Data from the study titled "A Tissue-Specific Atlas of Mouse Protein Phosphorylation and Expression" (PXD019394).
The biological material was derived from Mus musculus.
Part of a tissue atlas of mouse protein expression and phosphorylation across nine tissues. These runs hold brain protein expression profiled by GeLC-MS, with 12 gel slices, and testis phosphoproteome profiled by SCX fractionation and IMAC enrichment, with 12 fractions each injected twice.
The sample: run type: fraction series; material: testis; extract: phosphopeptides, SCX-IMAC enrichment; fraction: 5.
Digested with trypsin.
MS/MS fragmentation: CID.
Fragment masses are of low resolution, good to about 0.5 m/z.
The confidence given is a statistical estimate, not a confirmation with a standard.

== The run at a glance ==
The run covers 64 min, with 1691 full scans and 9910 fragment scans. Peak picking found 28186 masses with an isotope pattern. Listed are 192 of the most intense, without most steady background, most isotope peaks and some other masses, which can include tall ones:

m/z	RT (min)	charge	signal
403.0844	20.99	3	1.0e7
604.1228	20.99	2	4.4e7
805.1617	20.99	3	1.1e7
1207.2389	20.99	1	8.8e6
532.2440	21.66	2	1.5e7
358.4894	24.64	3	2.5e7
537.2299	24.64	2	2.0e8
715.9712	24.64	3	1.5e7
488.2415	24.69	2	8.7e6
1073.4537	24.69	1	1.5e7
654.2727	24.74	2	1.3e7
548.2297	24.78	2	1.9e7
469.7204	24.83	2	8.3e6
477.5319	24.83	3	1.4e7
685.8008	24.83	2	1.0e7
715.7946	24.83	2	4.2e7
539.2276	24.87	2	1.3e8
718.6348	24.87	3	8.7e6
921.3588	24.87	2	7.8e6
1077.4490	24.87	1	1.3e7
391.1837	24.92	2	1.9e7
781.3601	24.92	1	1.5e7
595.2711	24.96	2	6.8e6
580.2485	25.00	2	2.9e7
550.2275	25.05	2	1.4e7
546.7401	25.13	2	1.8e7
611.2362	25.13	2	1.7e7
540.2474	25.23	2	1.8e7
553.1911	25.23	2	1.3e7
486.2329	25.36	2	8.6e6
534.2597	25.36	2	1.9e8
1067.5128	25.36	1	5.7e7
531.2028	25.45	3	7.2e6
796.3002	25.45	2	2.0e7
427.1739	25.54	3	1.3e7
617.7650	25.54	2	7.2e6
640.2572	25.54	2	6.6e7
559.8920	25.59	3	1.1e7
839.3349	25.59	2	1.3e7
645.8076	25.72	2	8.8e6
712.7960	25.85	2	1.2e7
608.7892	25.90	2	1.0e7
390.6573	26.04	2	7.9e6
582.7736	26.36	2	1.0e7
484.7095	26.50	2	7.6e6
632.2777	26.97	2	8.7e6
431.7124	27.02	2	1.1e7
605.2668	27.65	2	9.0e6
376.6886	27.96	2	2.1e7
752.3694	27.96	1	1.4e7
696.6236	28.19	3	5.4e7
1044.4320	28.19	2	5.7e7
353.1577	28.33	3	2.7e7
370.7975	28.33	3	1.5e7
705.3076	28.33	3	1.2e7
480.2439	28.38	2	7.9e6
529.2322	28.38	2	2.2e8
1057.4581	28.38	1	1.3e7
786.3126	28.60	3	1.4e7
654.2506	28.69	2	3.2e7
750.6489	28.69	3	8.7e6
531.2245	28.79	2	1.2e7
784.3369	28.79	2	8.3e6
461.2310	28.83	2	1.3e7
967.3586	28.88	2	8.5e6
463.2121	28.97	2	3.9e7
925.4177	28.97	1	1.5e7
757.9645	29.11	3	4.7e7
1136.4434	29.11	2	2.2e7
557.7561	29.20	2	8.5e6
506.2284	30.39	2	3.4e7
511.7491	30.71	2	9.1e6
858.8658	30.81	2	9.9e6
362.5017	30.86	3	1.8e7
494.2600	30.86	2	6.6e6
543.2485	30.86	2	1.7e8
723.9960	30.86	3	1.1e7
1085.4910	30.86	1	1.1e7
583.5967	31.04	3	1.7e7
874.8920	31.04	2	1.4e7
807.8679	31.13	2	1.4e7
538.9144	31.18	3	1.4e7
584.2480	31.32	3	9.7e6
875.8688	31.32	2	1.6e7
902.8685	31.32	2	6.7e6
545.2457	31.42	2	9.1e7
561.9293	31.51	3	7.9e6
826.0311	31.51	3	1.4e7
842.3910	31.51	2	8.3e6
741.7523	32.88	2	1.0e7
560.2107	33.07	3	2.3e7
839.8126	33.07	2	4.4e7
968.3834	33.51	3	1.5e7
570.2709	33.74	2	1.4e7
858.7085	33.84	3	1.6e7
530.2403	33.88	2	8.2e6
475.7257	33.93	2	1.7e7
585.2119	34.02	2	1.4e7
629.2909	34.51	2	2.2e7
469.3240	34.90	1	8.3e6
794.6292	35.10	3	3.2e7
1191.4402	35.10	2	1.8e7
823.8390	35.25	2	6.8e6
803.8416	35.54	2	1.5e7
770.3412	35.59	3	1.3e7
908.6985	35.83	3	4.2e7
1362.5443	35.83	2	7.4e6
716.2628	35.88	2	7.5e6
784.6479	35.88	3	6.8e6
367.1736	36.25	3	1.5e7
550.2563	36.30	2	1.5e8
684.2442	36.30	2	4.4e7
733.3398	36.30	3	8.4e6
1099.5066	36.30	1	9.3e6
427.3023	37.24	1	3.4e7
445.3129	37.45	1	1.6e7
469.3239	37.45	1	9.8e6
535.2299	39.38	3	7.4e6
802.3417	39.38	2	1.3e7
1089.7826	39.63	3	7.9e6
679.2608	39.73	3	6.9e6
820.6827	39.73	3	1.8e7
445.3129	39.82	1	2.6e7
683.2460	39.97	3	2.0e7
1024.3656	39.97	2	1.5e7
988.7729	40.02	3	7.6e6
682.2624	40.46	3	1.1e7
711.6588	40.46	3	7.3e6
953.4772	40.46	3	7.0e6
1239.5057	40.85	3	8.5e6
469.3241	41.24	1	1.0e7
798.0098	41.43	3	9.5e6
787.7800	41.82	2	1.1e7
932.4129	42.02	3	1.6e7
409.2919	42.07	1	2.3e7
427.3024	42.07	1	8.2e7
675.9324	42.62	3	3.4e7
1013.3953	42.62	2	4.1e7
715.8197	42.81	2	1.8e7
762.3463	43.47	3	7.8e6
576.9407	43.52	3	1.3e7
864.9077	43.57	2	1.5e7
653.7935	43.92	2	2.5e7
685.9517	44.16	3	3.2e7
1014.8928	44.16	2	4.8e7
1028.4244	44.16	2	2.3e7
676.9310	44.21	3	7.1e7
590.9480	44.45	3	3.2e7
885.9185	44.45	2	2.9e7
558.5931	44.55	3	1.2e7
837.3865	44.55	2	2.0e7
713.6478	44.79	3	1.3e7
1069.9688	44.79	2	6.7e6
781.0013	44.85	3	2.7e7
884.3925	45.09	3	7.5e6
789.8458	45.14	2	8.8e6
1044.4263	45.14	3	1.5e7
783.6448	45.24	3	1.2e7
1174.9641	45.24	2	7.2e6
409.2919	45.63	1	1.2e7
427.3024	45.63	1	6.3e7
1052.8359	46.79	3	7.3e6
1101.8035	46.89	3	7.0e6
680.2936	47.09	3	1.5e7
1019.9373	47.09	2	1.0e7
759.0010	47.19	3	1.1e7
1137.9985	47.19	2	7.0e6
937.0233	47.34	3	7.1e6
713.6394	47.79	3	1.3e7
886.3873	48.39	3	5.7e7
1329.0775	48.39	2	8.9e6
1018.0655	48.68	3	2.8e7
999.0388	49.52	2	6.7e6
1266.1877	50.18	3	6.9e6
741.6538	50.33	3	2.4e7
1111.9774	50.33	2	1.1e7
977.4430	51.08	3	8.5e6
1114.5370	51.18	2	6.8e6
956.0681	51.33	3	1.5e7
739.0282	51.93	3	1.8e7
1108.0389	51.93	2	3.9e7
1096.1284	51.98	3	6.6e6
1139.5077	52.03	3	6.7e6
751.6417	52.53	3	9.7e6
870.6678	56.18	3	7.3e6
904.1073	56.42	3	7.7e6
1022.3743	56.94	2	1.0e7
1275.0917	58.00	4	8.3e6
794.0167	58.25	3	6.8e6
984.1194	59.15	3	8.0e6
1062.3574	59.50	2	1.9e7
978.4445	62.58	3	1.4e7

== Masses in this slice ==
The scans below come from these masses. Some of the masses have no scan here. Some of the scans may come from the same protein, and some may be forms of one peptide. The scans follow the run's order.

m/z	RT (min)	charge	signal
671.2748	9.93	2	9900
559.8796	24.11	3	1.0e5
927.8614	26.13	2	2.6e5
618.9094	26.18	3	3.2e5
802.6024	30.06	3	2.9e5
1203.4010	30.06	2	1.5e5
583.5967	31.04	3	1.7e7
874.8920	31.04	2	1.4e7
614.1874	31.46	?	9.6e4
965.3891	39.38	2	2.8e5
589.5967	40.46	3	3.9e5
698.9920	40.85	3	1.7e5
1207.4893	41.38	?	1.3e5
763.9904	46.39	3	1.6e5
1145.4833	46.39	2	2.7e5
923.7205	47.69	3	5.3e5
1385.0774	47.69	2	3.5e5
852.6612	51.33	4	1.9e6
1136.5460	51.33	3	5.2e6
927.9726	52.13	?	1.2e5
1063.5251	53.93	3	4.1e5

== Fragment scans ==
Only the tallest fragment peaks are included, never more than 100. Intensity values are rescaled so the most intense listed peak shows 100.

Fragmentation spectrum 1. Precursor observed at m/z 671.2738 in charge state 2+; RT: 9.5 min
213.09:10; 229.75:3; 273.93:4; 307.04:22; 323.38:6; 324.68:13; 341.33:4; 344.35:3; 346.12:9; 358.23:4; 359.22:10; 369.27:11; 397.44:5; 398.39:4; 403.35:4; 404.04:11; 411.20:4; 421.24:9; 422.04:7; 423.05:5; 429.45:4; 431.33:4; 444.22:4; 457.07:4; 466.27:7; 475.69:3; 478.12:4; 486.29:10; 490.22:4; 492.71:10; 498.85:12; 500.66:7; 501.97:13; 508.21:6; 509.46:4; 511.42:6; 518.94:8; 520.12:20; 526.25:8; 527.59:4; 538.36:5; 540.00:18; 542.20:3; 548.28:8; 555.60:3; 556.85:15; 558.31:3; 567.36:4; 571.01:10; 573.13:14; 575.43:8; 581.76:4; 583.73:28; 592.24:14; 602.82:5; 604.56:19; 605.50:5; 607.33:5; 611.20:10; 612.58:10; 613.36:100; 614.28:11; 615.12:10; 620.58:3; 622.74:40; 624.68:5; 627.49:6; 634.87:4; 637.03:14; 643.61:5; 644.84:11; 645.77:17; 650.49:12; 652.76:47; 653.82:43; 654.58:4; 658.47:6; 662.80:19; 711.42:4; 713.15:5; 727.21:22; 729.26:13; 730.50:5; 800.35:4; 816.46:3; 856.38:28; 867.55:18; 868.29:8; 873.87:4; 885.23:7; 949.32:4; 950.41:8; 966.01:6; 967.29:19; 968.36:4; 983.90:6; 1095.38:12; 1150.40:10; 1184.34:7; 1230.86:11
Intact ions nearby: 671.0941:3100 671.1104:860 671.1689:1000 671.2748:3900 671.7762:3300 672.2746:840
Assignments:
359.22  y3
526.25  y4
613.36  y5
727.21  y6
856.38  y7
492.71  y8(2+)
556.85  y9(2+)
592.24  y10(2+)
358.23  b4
486.29  b5
729.26  b7
816.46  b8
967.29  y8-NH3
1095.38  y9-NH3
711.42  b7-H2O
885.23  b9-H3PO4
1150.40  b11-NH3
622.74  prec-H3PO4(2+)
614.28  y5 iso1
968.36  y8-NH3 iso1
Leading candidate: SAAQQENSS(+79.97)PSR - highly likely, 90%; else SAAQQENSSPS(+79.97)R - less likely, 10%
The fragments leave the site open.
Protein: CDKN2A-interacting protein (Cdkn2aip, Q8BI72)

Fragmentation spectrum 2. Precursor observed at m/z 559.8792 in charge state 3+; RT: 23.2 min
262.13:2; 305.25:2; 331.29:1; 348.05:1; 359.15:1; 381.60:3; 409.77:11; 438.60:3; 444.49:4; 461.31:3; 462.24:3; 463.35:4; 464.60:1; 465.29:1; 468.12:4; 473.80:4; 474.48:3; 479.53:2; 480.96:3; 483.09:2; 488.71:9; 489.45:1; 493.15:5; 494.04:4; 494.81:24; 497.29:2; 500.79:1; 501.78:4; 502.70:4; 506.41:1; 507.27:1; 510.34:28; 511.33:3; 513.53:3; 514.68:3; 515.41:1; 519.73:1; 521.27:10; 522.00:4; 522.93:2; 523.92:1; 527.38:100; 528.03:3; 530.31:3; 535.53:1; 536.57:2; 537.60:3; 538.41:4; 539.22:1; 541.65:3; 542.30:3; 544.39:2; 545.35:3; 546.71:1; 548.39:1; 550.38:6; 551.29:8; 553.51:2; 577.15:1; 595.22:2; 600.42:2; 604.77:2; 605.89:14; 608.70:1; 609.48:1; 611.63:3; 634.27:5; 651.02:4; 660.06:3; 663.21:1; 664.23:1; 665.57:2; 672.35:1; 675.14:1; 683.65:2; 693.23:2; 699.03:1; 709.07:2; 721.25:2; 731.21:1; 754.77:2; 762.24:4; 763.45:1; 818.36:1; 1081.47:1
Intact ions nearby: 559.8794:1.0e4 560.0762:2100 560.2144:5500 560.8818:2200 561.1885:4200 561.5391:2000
Assignments:
262.13  y2
462.24  y4
634.27  y6
409.77  y8(2+)
493.15  y9(2+)
605.89  y11(2+)
468.12  b4
551.29  b10(2+)
762.24  b7-H3PO4
381.60  b7-H3PO4(2+)
473.80  b9-H3PO4(2+)
660.06  b13-H3PO4(2+)
527.38  prec-H3PO4(3+)
Leading candidate: S(+79.97)GSRPQS(+79.97)PSGDAESR - more likely than not, 70%; else SGS(+79.97)RPQS(+79.97)PSGDAESR - less likely, 30%
The fragments leave the site open.
Protein: Kelch repeat and BTB domain-containing protein 11 (Kbtbd11, Q8BNW9)

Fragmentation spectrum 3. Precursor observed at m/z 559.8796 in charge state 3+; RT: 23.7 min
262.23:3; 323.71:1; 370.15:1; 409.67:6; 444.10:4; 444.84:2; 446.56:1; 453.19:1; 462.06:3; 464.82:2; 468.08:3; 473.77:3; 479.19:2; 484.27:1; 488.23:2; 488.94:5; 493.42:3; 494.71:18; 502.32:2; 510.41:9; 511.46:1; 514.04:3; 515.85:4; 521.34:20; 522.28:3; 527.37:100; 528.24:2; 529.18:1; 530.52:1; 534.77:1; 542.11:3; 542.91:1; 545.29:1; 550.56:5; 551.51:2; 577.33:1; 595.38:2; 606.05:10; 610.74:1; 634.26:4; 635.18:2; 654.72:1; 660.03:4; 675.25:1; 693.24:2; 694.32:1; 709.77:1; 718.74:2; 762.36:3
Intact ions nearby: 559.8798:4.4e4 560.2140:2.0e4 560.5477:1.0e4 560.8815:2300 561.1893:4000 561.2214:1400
Assignments:
262.23  y2
462.06  y4
634.26  y6
409.67  y8(2+)
493.42  y9(2+)
606.05  y11(2+)
468.08  b4
762.36  b7-H3PO4
473.77  b9-H3PO4(2+)
660.03  b13-H3PO4(2+)
527.37  prec-H3PO4(3+)
635.18  y6 iso1
Leading candidate: S(+79.97)GSRPQS(+79.97)PSGDAESR - about even, 55%; else SGS(+79.97)RPQS(+79.97)PSGDAESR - about even, 45%
The fragments leave the site open.
Protein: Kelch repeat and BTB domain-containing protein 11 (Kbtbd11, Q8BNW9)

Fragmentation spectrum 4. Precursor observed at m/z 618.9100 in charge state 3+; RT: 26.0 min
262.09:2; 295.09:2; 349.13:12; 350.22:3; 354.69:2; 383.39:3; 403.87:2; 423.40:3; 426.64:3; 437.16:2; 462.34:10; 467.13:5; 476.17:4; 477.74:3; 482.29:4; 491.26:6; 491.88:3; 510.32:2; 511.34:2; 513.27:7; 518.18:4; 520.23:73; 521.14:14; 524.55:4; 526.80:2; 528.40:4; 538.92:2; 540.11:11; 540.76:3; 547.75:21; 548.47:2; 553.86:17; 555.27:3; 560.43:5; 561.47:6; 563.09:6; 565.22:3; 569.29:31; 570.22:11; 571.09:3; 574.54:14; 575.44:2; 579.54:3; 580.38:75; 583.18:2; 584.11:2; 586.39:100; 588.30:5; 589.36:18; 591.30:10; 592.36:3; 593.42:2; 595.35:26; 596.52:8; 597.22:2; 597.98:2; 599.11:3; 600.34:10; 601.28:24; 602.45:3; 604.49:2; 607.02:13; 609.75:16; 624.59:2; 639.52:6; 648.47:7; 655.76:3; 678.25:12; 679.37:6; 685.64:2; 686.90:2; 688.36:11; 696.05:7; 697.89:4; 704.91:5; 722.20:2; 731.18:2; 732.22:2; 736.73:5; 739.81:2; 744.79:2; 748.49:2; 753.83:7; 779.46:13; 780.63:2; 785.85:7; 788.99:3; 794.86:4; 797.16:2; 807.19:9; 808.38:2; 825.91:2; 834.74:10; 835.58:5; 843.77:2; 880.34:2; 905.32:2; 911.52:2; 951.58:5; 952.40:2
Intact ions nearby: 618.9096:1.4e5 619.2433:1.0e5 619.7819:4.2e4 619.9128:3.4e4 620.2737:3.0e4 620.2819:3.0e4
Assignments:
262.09  y2
349.13  y3
462.34  y4
591.30  y5
678.25  y6
779.46  y14(2+)
520.23  y14(3+)
595.35  y16(3+)
513.27  b5
589.36  b11(2+)
834.74  y15-H2O(2+)
540.11  b11-H3PO4(2+)
580.38  b11-H2O(2+)
688.36  b13-H2O(2+)
704.91  b14-H3PO4(2+)
586.39  prec-H3PO4(3+)
350.22  y3 iso1
592.36  y5 iso1
679.37  y6 iso1
Leading candidate: APESKS(+79.97)GS(+79.97)GSESELSSR - about even, 45%; else APESKSGS(+79.97)GS(+79.97)ESELSSR - less likely, 20%; else APES(+79.97)KSGS(+79.97)GSESELSSR - less likely, 15%; else APESKS(+79.97)GSGS(+79.97)ESELSSR - less likely, 10%
The fragments leave the site open.
Protein: Segment polarity protein dishevelled homolog DVL-2 (Dvl2, Q60838)

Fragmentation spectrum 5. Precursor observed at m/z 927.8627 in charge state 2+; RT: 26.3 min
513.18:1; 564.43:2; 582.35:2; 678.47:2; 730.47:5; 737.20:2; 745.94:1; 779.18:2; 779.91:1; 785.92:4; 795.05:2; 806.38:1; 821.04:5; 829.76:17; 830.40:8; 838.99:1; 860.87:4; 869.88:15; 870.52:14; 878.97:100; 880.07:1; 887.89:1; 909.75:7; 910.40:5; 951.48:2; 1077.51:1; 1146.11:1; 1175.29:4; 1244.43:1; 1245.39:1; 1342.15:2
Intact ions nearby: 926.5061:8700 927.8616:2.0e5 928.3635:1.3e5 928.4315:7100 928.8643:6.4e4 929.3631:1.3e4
Assignments:
951.48  y9
1175.29  y11
1077.51  y11-H3PO4
1244.43  y12-H3PO4
730.47  y14-H3PO4(2+)
795.05  y15-H3PO4(2+)
582.35  b6-H3PO4
806.38  b8-H3PO4
878.97  prec-H3PO4(2+)
Leading candidate: APESKS(+79.97)GS(+79.97)GSESELSSR - more likely than not, 70%; else APES(+79.97)KSGS(+79.97)GSESELSSR - less likely, 10%
The fragments leave the site open.
Protein: Segment polarity protein dishevelled homolog DVL-2 (Dvl2, Q60838), if the peptide is right

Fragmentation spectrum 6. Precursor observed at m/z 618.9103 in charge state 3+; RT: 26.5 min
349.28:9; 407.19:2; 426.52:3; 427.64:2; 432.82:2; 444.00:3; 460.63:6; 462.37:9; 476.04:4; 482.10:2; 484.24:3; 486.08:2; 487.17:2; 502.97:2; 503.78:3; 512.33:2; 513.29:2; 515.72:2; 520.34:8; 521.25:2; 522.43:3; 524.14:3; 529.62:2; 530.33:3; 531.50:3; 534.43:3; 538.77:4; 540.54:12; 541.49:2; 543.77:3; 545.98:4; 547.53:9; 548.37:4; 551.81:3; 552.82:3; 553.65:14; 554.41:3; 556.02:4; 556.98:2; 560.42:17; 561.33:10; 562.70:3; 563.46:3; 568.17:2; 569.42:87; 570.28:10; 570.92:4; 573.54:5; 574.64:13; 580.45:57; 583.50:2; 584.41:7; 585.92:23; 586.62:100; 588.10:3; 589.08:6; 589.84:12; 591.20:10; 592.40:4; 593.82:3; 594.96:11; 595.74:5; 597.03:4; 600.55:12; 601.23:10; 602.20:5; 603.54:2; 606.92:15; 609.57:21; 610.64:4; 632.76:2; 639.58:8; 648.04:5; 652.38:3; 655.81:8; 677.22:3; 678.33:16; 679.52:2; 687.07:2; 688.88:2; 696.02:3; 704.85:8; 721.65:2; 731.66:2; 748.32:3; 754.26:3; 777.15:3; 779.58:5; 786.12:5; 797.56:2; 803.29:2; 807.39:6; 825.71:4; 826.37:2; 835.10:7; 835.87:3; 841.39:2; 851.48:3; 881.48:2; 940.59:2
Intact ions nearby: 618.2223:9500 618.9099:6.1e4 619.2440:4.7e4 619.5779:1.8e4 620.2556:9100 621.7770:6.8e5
Assignments:
349.28  y3
462.37  y4
591.20  y5
678.33  y6
513.29  b5
540.54  b11-H3PO4(2+)
580.45  b11-H2O(2+)
704.85  b14-H3PO4(2+)
586.62  prec-H3PO4(3+)
679.52  y6 iso1
Leading candidate: APESKS(+79.97)GSGS(+79.97)ESELSSR - less likely, 30%; else APESKS(+79.97)GS(+79.97)GSESELSSR - less likely, 25%; else APESKSGS(+79.97)GS(+79.97)ESELSSR - less likely, 15%; else APES(+79.97)KSGSGS(+79.97)ESELSSR - less likely, 10%
The fragments leave the site open.
Protein: Segment polarity protein dishevelled homolog DVL-2 (Dvl2, Q60838)

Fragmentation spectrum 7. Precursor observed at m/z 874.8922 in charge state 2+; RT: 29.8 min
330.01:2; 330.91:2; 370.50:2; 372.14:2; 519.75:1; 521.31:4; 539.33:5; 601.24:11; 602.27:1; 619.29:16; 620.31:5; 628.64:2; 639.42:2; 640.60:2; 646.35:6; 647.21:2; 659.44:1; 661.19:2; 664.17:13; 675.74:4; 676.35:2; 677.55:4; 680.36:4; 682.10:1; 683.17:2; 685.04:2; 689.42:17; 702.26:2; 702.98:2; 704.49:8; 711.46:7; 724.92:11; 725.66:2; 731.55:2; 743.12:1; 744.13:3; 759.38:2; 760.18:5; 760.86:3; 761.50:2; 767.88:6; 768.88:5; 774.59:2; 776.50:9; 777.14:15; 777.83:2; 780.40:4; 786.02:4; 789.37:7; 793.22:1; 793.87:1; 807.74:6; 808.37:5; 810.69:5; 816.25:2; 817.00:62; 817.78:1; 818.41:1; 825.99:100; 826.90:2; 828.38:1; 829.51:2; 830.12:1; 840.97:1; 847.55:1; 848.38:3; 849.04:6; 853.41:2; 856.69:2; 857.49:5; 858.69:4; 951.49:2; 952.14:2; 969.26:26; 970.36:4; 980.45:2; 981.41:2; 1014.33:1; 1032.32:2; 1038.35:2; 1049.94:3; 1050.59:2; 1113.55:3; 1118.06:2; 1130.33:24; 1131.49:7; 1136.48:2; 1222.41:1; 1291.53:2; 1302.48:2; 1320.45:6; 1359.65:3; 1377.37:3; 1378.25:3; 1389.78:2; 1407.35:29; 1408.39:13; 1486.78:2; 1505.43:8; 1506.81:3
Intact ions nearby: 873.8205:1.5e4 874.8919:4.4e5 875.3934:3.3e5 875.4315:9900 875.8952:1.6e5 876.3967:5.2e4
Assignments:
619.29  y5
969.26  y8
1320.45  y11
1377.37  y12
689.42  y12(2+)
724.92  y13(2+)
760.18  y14(2+)
372.14  b4
1130.33  b11
1505.43  b14
521.31  y5-H3PO4
601.24  y5-H2O
951.49  y8-H2O
1038.35  y9-H3PO4
1222.41  y11-H3PO4
1302.48  y11-H2O
682.10  b8-H3PO4
1032.32  b11-H3PO4
1407.35  b14-H3PO4
825.99  prec-H3PO4(2+)
602.27  y5-H2O iso1
620.31  y5 iso1
970.36  y8 iso1
1131.49  b11 iso1
1378.25  y12 iso1
1408.39  b14-H3PO4 iso1
Leading candidate: TQAAGPSS(+79.97)PPRPPT(+79.97)PK - almost certain, 99%
Protein: DNA repair protein XRCC1 (Xrcc1, Q60596)

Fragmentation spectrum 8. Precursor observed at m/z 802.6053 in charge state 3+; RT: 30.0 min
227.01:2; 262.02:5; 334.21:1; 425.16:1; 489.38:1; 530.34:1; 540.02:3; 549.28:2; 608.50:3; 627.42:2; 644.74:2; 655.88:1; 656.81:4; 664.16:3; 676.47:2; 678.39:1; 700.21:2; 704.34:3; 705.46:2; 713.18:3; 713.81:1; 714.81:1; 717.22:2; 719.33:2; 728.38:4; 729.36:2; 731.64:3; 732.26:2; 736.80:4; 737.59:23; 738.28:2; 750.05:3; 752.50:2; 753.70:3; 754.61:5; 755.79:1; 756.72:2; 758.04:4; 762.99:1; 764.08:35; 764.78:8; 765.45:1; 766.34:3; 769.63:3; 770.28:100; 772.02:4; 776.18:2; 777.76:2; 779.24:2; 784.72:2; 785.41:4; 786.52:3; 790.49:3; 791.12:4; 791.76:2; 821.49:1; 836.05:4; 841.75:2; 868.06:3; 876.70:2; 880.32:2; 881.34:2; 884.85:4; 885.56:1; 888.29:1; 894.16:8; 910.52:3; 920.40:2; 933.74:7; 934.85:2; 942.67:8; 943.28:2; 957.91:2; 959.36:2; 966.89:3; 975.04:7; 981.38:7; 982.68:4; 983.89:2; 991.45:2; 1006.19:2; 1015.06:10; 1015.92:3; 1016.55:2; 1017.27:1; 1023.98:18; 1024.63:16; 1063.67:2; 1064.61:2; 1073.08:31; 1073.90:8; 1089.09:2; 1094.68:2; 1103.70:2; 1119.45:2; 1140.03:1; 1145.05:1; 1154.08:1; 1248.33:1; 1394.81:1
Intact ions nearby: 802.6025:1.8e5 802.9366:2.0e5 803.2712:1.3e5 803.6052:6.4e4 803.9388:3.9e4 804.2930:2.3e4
Assignments:
981.38  y8
728.38  y12(2+)
933.74  y15(2+)
991.45  y16(2+)
1073.08  y17(2+)
262.02  b2
540.02  b4
836.05  b6
656.81  b10(2+)
713.18  b11(2+)
764.08  b12(2+)
736.80  y13-H3PO4(2+)
884.85  y15-H3PO4(2+)
942.67  y16-H3PO4(2+)
1023.98  y17-H3PO4(2+)
664.16  b11-H3PO4(2+)
770.28  prec-H3PO4(3+)
Leading candidate: TC(+57.02)YDS(+79.97)EDS(+79.97)GHLTDSEC(+57.02)NQK - almost certain, 99%
Protein: Ubiquitin carboxyl-terminal hydrolase 54 (Usp54, Q8BL06)

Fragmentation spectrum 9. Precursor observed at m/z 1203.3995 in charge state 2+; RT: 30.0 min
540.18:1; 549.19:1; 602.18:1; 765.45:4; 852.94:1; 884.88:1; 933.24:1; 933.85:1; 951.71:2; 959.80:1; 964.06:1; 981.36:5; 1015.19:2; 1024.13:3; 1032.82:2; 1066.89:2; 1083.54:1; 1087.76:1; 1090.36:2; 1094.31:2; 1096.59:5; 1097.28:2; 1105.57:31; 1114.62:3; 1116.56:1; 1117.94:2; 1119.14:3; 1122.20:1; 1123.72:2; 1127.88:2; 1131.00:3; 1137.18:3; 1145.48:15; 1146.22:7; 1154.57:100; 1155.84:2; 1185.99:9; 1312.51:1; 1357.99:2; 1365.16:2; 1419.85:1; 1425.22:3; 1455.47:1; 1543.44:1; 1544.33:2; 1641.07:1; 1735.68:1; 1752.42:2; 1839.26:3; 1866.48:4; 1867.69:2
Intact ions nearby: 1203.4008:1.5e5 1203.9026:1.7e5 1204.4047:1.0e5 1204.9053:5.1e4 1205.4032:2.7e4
Assignments:
981.36  y8
1094.31  y9
1866.48  y15
1117.94  b8
1425.22  b11
1024.13  y17-H3PO4(2+)
1543.44  b13-H3PO4
1839.26  b15-H2O
1154.57  prec-H3PO4(2+)
Leading candidate: TC(+57.02)YDS(+79.97)EDS(+79.97)GHLTDSEC(+57.02)NQK - highly likely, 90%
Protein: Ubiquitin carboxyl-terminal hydrolase 54 (Usp54, Q8BL06)

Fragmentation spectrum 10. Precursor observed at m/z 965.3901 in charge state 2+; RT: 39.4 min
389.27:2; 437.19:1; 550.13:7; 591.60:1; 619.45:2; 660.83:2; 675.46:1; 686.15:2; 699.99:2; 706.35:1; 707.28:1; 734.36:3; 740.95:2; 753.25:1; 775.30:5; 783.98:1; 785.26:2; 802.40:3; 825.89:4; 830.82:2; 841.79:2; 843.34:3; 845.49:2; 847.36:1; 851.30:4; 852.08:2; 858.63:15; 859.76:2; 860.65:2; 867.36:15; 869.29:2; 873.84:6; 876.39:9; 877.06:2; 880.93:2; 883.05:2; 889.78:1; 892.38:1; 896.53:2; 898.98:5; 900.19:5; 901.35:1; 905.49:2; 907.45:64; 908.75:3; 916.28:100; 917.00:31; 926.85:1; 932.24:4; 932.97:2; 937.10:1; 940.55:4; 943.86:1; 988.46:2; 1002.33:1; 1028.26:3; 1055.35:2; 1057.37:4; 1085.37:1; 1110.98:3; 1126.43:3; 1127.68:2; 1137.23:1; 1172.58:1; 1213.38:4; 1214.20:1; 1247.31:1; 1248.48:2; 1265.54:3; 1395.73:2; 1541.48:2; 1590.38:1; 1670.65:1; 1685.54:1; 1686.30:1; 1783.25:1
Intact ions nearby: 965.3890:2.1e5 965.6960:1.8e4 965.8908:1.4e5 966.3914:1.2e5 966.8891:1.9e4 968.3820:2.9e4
Assignments:
775.30  y6
1126.43  y9
1213.38  y10
851.30  y14(2+)
908.75  y15(2+)
550.13  b5
1541.48  b13
1028.26  y9-H3PO4
1395.73  y12-H3PO4
802.40  y14-H3PO4(2+)
706.35  b7-H3PO4
1057.37  b10-H3PO4
1685.54  b15-H3PO4
843.34  b15-H3PO4(2+)
916.28  prec-H3PO4(2+)
1214.20  y10 iso1
Leading candidate: LDHALS(+79.97)SPSS(+79.97)PC(+57.02)EEIK - more likely than not, 70%; else LDHALSS(+79.97)PSS(+79.97)PC(+57.02)EEIK - less likely, 20%
The fragments leave the site open.
Protein: Phytanoyl-CoA hydroxylase-interacting protein-like (Phyhipl, Q8BGT8)

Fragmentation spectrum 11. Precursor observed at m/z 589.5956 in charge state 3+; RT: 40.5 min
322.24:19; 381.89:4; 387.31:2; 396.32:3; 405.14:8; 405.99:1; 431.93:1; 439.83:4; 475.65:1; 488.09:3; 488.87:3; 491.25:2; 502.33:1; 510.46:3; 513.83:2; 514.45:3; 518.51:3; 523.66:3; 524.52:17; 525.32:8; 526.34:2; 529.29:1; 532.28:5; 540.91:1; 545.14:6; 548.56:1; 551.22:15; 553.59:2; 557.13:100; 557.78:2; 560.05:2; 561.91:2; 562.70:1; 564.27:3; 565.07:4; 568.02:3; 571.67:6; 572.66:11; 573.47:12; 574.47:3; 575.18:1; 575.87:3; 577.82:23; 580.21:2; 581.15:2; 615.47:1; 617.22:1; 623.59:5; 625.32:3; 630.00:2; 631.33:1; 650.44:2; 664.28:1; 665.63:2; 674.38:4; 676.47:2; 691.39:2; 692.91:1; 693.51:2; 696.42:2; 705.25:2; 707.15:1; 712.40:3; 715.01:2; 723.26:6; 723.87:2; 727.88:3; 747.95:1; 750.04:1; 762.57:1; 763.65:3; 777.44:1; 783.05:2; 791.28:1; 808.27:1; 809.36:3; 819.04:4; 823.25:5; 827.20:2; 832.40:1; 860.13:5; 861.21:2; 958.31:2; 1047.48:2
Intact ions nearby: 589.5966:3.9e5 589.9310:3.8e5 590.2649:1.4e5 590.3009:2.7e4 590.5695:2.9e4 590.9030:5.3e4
Assignments:
322.24  y2
712.40  y6
488.87  y8(2+)
510.46  b4
623.59  b5
524.52  y4 or y9(2+)
557.13  prec-H3PO4(3+)
Leading candidate: LTKS(+79.97)LPAS(+79.97)PSTSDFR - more likely than not, 75%; else LT(+79.97)KSLPAS(+79.97)PSTSDFR - less likely, 25%
The fragments leave the site open.
Protein: Afadin- and alpha-actinin-binding protein (Ssx2ip, Q8VC66)

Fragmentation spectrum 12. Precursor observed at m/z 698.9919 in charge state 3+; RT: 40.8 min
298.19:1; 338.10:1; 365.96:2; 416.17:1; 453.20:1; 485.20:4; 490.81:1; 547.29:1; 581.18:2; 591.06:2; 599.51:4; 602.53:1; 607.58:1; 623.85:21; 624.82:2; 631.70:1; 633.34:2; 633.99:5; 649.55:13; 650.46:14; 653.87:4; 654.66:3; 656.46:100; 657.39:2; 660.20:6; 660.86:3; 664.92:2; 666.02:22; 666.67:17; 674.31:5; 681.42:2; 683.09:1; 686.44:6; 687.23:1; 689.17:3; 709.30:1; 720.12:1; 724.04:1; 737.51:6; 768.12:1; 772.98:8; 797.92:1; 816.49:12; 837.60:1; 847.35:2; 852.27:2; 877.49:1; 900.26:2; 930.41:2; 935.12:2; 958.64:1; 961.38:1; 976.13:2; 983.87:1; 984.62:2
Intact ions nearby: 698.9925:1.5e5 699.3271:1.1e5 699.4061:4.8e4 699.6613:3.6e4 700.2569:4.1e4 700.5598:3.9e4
Assignments:
653.87  y12(2+)
772.98  y14(2+)
816.49  y15(2+)
656.46  y18(3+)
623.85  y18-H3PO4(3+) or y17(3+)
666.67  prec-H3PO4(3+)
Leading candidate: GAPS(+79.97)ASAS(+79.97)PTEAGPLRPQIK - more likely than not, 80%; else GAPSAS(+79.97)AS(+79.97)PTEAGPLRPQIK - less likely, 5%
The fragments leave the site open.
Protein: Transcription factor SOX-8 (Sox8, Q04886)

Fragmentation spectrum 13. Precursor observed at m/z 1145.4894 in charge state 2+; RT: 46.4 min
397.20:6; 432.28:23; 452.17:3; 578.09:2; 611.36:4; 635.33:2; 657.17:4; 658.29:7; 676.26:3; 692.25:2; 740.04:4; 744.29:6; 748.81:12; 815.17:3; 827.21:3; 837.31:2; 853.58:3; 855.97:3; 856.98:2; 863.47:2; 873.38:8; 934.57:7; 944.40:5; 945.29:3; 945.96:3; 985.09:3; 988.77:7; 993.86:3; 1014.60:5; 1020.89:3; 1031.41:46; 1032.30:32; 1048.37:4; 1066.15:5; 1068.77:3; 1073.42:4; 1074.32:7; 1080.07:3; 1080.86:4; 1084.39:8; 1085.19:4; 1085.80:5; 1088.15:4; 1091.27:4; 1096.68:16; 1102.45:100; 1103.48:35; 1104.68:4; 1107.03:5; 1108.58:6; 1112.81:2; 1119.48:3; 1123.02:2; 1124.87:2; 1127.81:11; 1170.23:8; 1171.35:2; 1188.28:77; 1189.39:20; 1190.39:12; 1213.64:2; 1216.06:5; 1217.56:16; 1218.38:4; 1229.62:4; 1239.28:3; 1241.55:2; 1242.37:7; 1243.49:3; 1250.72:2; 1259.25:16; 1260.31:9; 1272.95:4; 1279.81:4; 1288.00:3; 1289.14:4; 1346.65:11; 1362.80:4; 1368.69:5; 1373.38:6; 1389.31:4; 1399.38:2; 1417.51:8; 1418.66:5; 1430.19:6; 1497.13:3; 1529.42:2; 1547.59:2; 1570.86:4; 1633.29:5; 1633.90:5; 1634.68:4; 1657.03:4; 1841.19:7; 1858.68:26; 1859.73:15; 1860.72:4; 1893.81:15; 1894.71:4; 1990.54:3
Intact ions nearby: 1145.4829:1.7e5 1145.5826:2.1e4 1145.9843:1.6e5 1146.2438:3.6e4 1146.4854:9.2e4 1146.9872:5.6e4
Assignments:
432.28  y4
934.57  y8
1031.41  y9
1102.45  y10
1217.56  y11
1346.65  y12
1417.51  y13
1893.81  y17
397.20  b4
657.17  b6
744.29  b7
873.38  b8
944.40  b9
1073.42  b10
1188.28  b11
1259.25  b12
1858.68  b17
1084.39  y10-H2O
1241.55  b12-H2O
945.29  b9 iso1
1032.30  y9 iso1
1103.48  y10 iso1
1189.39  b11 iso1
1218.38  y11 iso1
1260.31  b12 iso1
1418.66  y13 iso1
1859.73  b17 iso1
1894.71  y17 iso1
Leading candidate: PPSDMESEAEDAPWNSDGLSR - almost certain, 99%
Protein: Golgin subfamily A member 4 (Golga4, Q91VW5)

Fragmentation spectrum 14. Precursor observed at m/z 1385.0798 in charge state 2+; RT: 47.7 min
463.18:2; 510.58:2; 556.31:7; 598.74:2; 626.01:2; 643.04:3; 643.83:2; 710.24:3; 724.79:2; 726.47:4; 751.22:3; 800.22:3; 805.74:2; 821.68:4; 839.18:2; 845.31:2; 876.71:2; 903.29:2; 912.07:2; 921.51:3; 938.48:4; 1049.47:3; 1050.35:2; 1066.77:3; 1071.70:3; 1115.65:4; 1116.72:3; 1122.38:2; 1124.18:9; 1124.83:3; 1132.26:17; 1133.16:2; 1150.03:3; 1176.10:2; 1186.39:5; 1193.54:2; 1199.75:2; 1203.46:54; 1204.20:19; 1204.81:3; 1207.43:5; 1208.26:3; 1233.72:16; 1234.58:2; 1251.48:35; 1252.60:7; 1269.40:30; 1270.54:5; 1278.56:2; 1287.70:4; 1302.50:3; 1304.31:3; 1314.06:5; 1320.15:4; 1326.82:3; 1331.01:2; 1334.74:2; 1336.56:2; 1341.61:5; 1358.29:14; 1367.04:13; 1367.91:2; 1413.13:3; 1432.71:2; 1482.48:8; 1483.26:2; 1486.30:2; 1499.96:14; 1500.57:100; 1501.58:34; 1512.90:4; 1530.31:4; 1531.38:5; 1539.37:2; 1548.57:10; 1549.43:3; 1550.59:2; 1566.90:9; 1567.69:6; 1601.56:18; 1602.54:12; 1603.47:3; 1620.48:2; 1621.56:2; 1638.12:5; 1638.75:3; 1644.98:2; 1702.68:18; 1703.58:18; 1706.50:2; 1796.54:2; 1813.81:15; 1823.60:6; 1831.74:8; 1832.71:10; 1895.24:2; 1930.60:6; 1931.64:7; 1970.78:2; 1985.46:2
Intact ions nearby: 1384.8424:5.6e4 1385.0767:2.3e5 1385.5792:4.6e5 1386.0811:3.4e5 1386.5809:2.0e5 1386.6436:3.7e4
Assignments:
556.31  y5
800.22  y7
1132.26  y10
1203.46  y11
1302.50  y12
1500.57  y14
1601.56  y15
1702.68  y16
1831.74  y17
1124.18  y21(2+)
710.24  b6
938.48  b8
1269.40  b11
1566.90  b14
1186.39  y11-NH3
1482.48  y14-H2O
1813.81  y17-H2O
1049.47  b9-H2O
1251.48  b11-H2O
1548.57  b14-H2O
1620.48  b15-NH3
1133.16  y10 iso1
1270.54  b11 iso1
1501.58  y14 iso1
1602.54  y15 iso1
1621.56  b15-NH3 iso1
1703.58  y16 iso1
1832.71  y17 iso1
Leading candidate: NYEDGMEVETTPTVAGQFEDADVDH - almost certain, 99%
Protein: Methylosome subunit pICln (Clns1a, Q923F1)

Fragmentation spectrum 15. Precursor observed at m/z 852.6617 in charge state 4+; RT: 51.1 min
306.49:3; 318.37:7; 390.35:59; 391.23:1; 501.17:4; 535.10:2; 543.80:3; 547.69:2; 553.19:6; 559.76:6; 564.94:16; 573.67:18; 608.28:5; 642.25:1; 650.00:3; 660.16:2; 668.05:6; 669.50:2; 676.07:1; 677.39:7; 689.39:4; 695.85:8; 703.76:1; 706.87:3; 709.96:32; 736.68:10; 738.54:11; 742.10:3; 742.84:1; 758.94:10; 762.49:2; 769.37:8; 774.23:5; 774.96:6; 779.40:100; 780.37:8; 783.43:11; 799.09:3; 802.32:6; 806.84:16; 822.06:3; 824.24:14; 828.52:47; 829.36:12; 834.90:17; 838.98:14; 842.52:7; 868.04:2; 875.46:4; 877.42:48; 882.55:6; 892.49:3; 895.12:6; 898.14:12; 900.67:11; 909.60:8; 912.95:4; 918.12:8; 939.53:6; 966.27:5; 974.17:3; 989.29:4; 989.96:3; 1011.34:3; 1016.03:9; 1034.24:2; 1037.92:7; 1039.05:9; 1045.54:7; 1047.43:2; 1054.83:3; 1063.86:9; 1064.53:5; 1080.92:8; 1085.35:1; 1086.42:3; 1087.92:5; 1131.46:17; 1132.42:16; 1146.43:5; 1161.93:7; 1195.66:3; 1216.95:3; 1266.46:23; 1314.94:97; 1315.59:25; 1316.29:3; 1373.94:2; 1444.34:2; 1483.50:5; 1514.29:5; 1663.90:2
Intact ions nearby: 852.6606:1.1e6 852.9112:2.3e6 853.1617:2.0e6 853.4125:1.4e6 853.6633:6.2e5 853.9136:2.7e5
Assignments:
779.40  y7
390.35  y7(2+)
892.49  y8
543.80  y10(2+)
689.39  y13(2+)
1131.46  y21(2+)
802.32  b7
1045.54  b10
1146.43  b11
573.67  b11(2+)
668.05  b13(2+)
1016.03  b19(2+)
762.49  y7-NH3
898.14  y18-H3PO4(2+)
1039.05  y20-H3PO4(2+)
564.94  b11-H2O(2+)
834.90  b17-H3PO4(2+)
1063.86  b21-H3PO4(2+)
1266.46  b25-H3PO4(2+)
806.84  b15(2+) or b16-H3PO4(2+)
1314.94  b25(2+) or b26-H3PO4(2+)
828.52  prec-H3PO4(4+)
780.37  y7 iso1
Leading candidate: YSVHSIDTAATSTT(+79.97)PPGS(+79.97)PPPPPPLPEPPVLK - more likely than not, 80%; else YSVHSIDTAATST(+79.97)TPPGS(+79.97)PPPPPPLPEPPVLK - less likely, 10%; else YSVHSIDTAATS(+79.97)TTPPGS(+79.97)PPPPPPLPEPPVLK - less likely, 5%
The fragments leave the site open.
Protein: Death-inducer obliterator 1 (Dido1, Q8C9B9)

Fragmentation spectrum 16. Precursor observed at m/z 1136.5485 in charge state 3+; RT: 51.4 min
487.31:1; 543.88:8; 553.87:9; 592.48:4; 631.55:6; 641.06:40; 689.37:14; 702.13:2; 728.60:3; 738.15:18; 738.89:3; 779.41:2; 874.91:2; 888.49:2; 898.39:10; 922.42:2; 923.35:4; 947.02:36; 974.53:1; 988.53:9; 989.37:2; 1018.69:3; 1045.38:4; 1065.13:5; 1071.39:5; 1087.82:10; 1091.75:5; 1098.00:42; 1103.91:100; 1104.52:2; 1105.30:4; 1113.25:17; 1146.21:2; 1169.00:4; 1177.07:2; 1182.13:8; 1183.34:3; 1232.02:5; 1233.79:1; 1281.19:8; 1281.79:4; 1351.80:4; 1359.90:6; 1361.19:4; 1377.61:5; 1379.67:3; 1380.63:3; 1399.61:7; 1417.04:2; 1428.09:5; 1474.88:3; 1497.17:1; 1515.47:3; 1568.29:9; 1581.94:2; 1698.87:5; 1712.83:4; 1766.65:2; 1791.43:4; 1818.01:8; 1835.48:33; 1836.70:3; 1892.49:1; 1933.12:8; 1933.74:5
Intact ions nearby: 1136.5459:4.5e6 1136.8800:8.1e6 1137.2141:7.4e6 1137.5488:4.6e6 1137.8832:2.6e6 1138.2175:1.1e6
Assignments:
779.41  y7
543.88  y10(2+)
592.48  y11(2+)
641.06  y12(2+)
689.37  y13(2+)
1474.88  y14
738.15  y14(2+)
1698.87  y16
947.02  y18(2+)
1087.82  y20(2+)
1182.13  y22(2+)
1361.19  y26(2+)
487.31  b4
974.53  b9
1045.38  b10
1515.47  b14
1766.65  b17
1933.74  b18
1113.25  b21(2+)
1359.90  y13-H2O
988.53  y19-H3PO4(2+)
898.39  y17(2+) or y18-H3PO4(2+)
1103.91  prec-H3PO4(3+)
Leading candidate: YSVHSIDTAATSTT(+79.97)PPGS(+79.97)PPPPPPLPEPPVLK - more likely than not, 70%; else YSVHSIDTAATS(+79.97)TTPPGS(+79.97)PPPPPPLPEPPVLK - less likely, 10%; else YSVHSIDTAATST(+79.97)TPPGS(+79.97)PPPPPPLPEPPVLK - less likely, 10%; else YSVHSIDTAAT(+79.97)STTPPGS(+79.97)PPPPPPLPEPPVLK - less likely, 5%
The fragments leave the site open.
Protein: Death-inducer obliterator 1 (Dido1, Q8C9B9)

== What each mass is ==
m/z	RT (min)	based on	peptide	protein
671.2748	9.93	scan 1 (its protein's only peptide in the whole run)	SAAQQENSS(+79.97)PSR (site uncertain)	Cdkn2aip (rests on one peptide)
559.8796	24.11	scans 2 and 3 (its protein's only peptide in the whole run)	S(+79.97)GSRPQS(+79.97)PSGDAESR (site uncertain)	Kbtbd11 (rests on one peptide)
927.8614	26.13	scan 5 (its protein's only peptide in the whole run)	APESKS(+79.97)GS(+79.97)GSESELSSR (uncertain)	Dvl2, if the peptide is right (rests on one peptide)
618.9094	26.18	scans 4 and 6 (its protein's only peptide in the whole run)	APESKS(+79.97)GS(+79.97)GSESELSSR (site uncertain)	Dvl2 (rests on one peptide)
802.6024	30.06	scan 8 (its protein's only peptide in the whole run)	TC(+57.02)YDS(+79.97)EDS(+79.97)GHLTDSEC(+57.02)NQK	Usp54 (rests on one peptide)
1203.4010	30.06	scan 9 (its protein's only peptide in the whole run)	TC(+57.02)YDS(+79.97)EDS(+79.97)GHLTDSEC(+57.02)NQK	Usp54 (rests on one peptide)
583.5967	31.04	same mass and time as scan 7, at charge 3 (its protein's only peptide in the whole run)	TQAAGPSS(+79.97)PPRPPT(+79.97)PK	Xrcc1 (rests on one peptide)
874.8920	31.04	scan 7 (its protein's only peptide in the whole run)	TQAAGPSS(+79.97)PPRPPT(+79.97)PK	Xrcc1 (rests on one peptide)
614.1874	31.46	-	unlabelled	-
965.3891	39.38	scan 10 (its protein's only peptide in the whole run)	LDHALS(+79.97)SPSS(+79.97)PC(+57.02)EEIK (site uncertain)	Phyhipl (rests on one peptide)
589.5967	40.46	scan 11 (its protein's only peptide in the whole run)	LTKS(+79.97)LPAS(+79.97)PSTSDFR (site uncertain)	Ssx2ip (rests on one peptide)
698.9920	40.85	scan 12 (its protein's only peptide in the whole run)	GAPS(+79.97)ASAS(+79.97)PTEAGPLRPQIK (site uncertain)	Sox8 (rests on one peptide)
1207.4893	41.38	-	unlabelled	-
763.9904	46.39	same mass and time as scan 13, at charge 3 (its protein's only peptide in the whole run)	PPSDMESEAEDAPWNSDGLSR	Golga4 (rests on one peptide)
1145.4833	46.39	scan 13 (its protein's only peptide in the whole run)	PPSDMESEAEDAPWNSDGLSR	Golga4 (rests on one peptide)
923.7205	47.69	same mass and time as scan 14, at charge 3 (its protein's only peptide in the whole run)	NYEDGMEVETTPTVAGQFEDADVDH	Clns1a (rests on one peptide)
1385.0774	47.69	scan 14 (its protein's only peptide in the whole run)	NYEDGMEVETTPTVAGQFEDADVDH	Clns1a (rests on one peptide)
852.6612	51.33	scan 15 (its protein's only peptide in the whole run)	YSVHSIDTAATSTT(+79.97)PPGS(+79.97)PPPPPPLPEPPVLK (site uncertain)	Dido1 (rests on one peptide)
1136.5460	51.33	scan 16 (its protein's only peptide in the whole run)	YSVHSIDTAATSTT(+79.97)PPGS(+79.97)PPPPPPLPEPPVLK (site uncertain)	Dido1 (rests on one peptide)
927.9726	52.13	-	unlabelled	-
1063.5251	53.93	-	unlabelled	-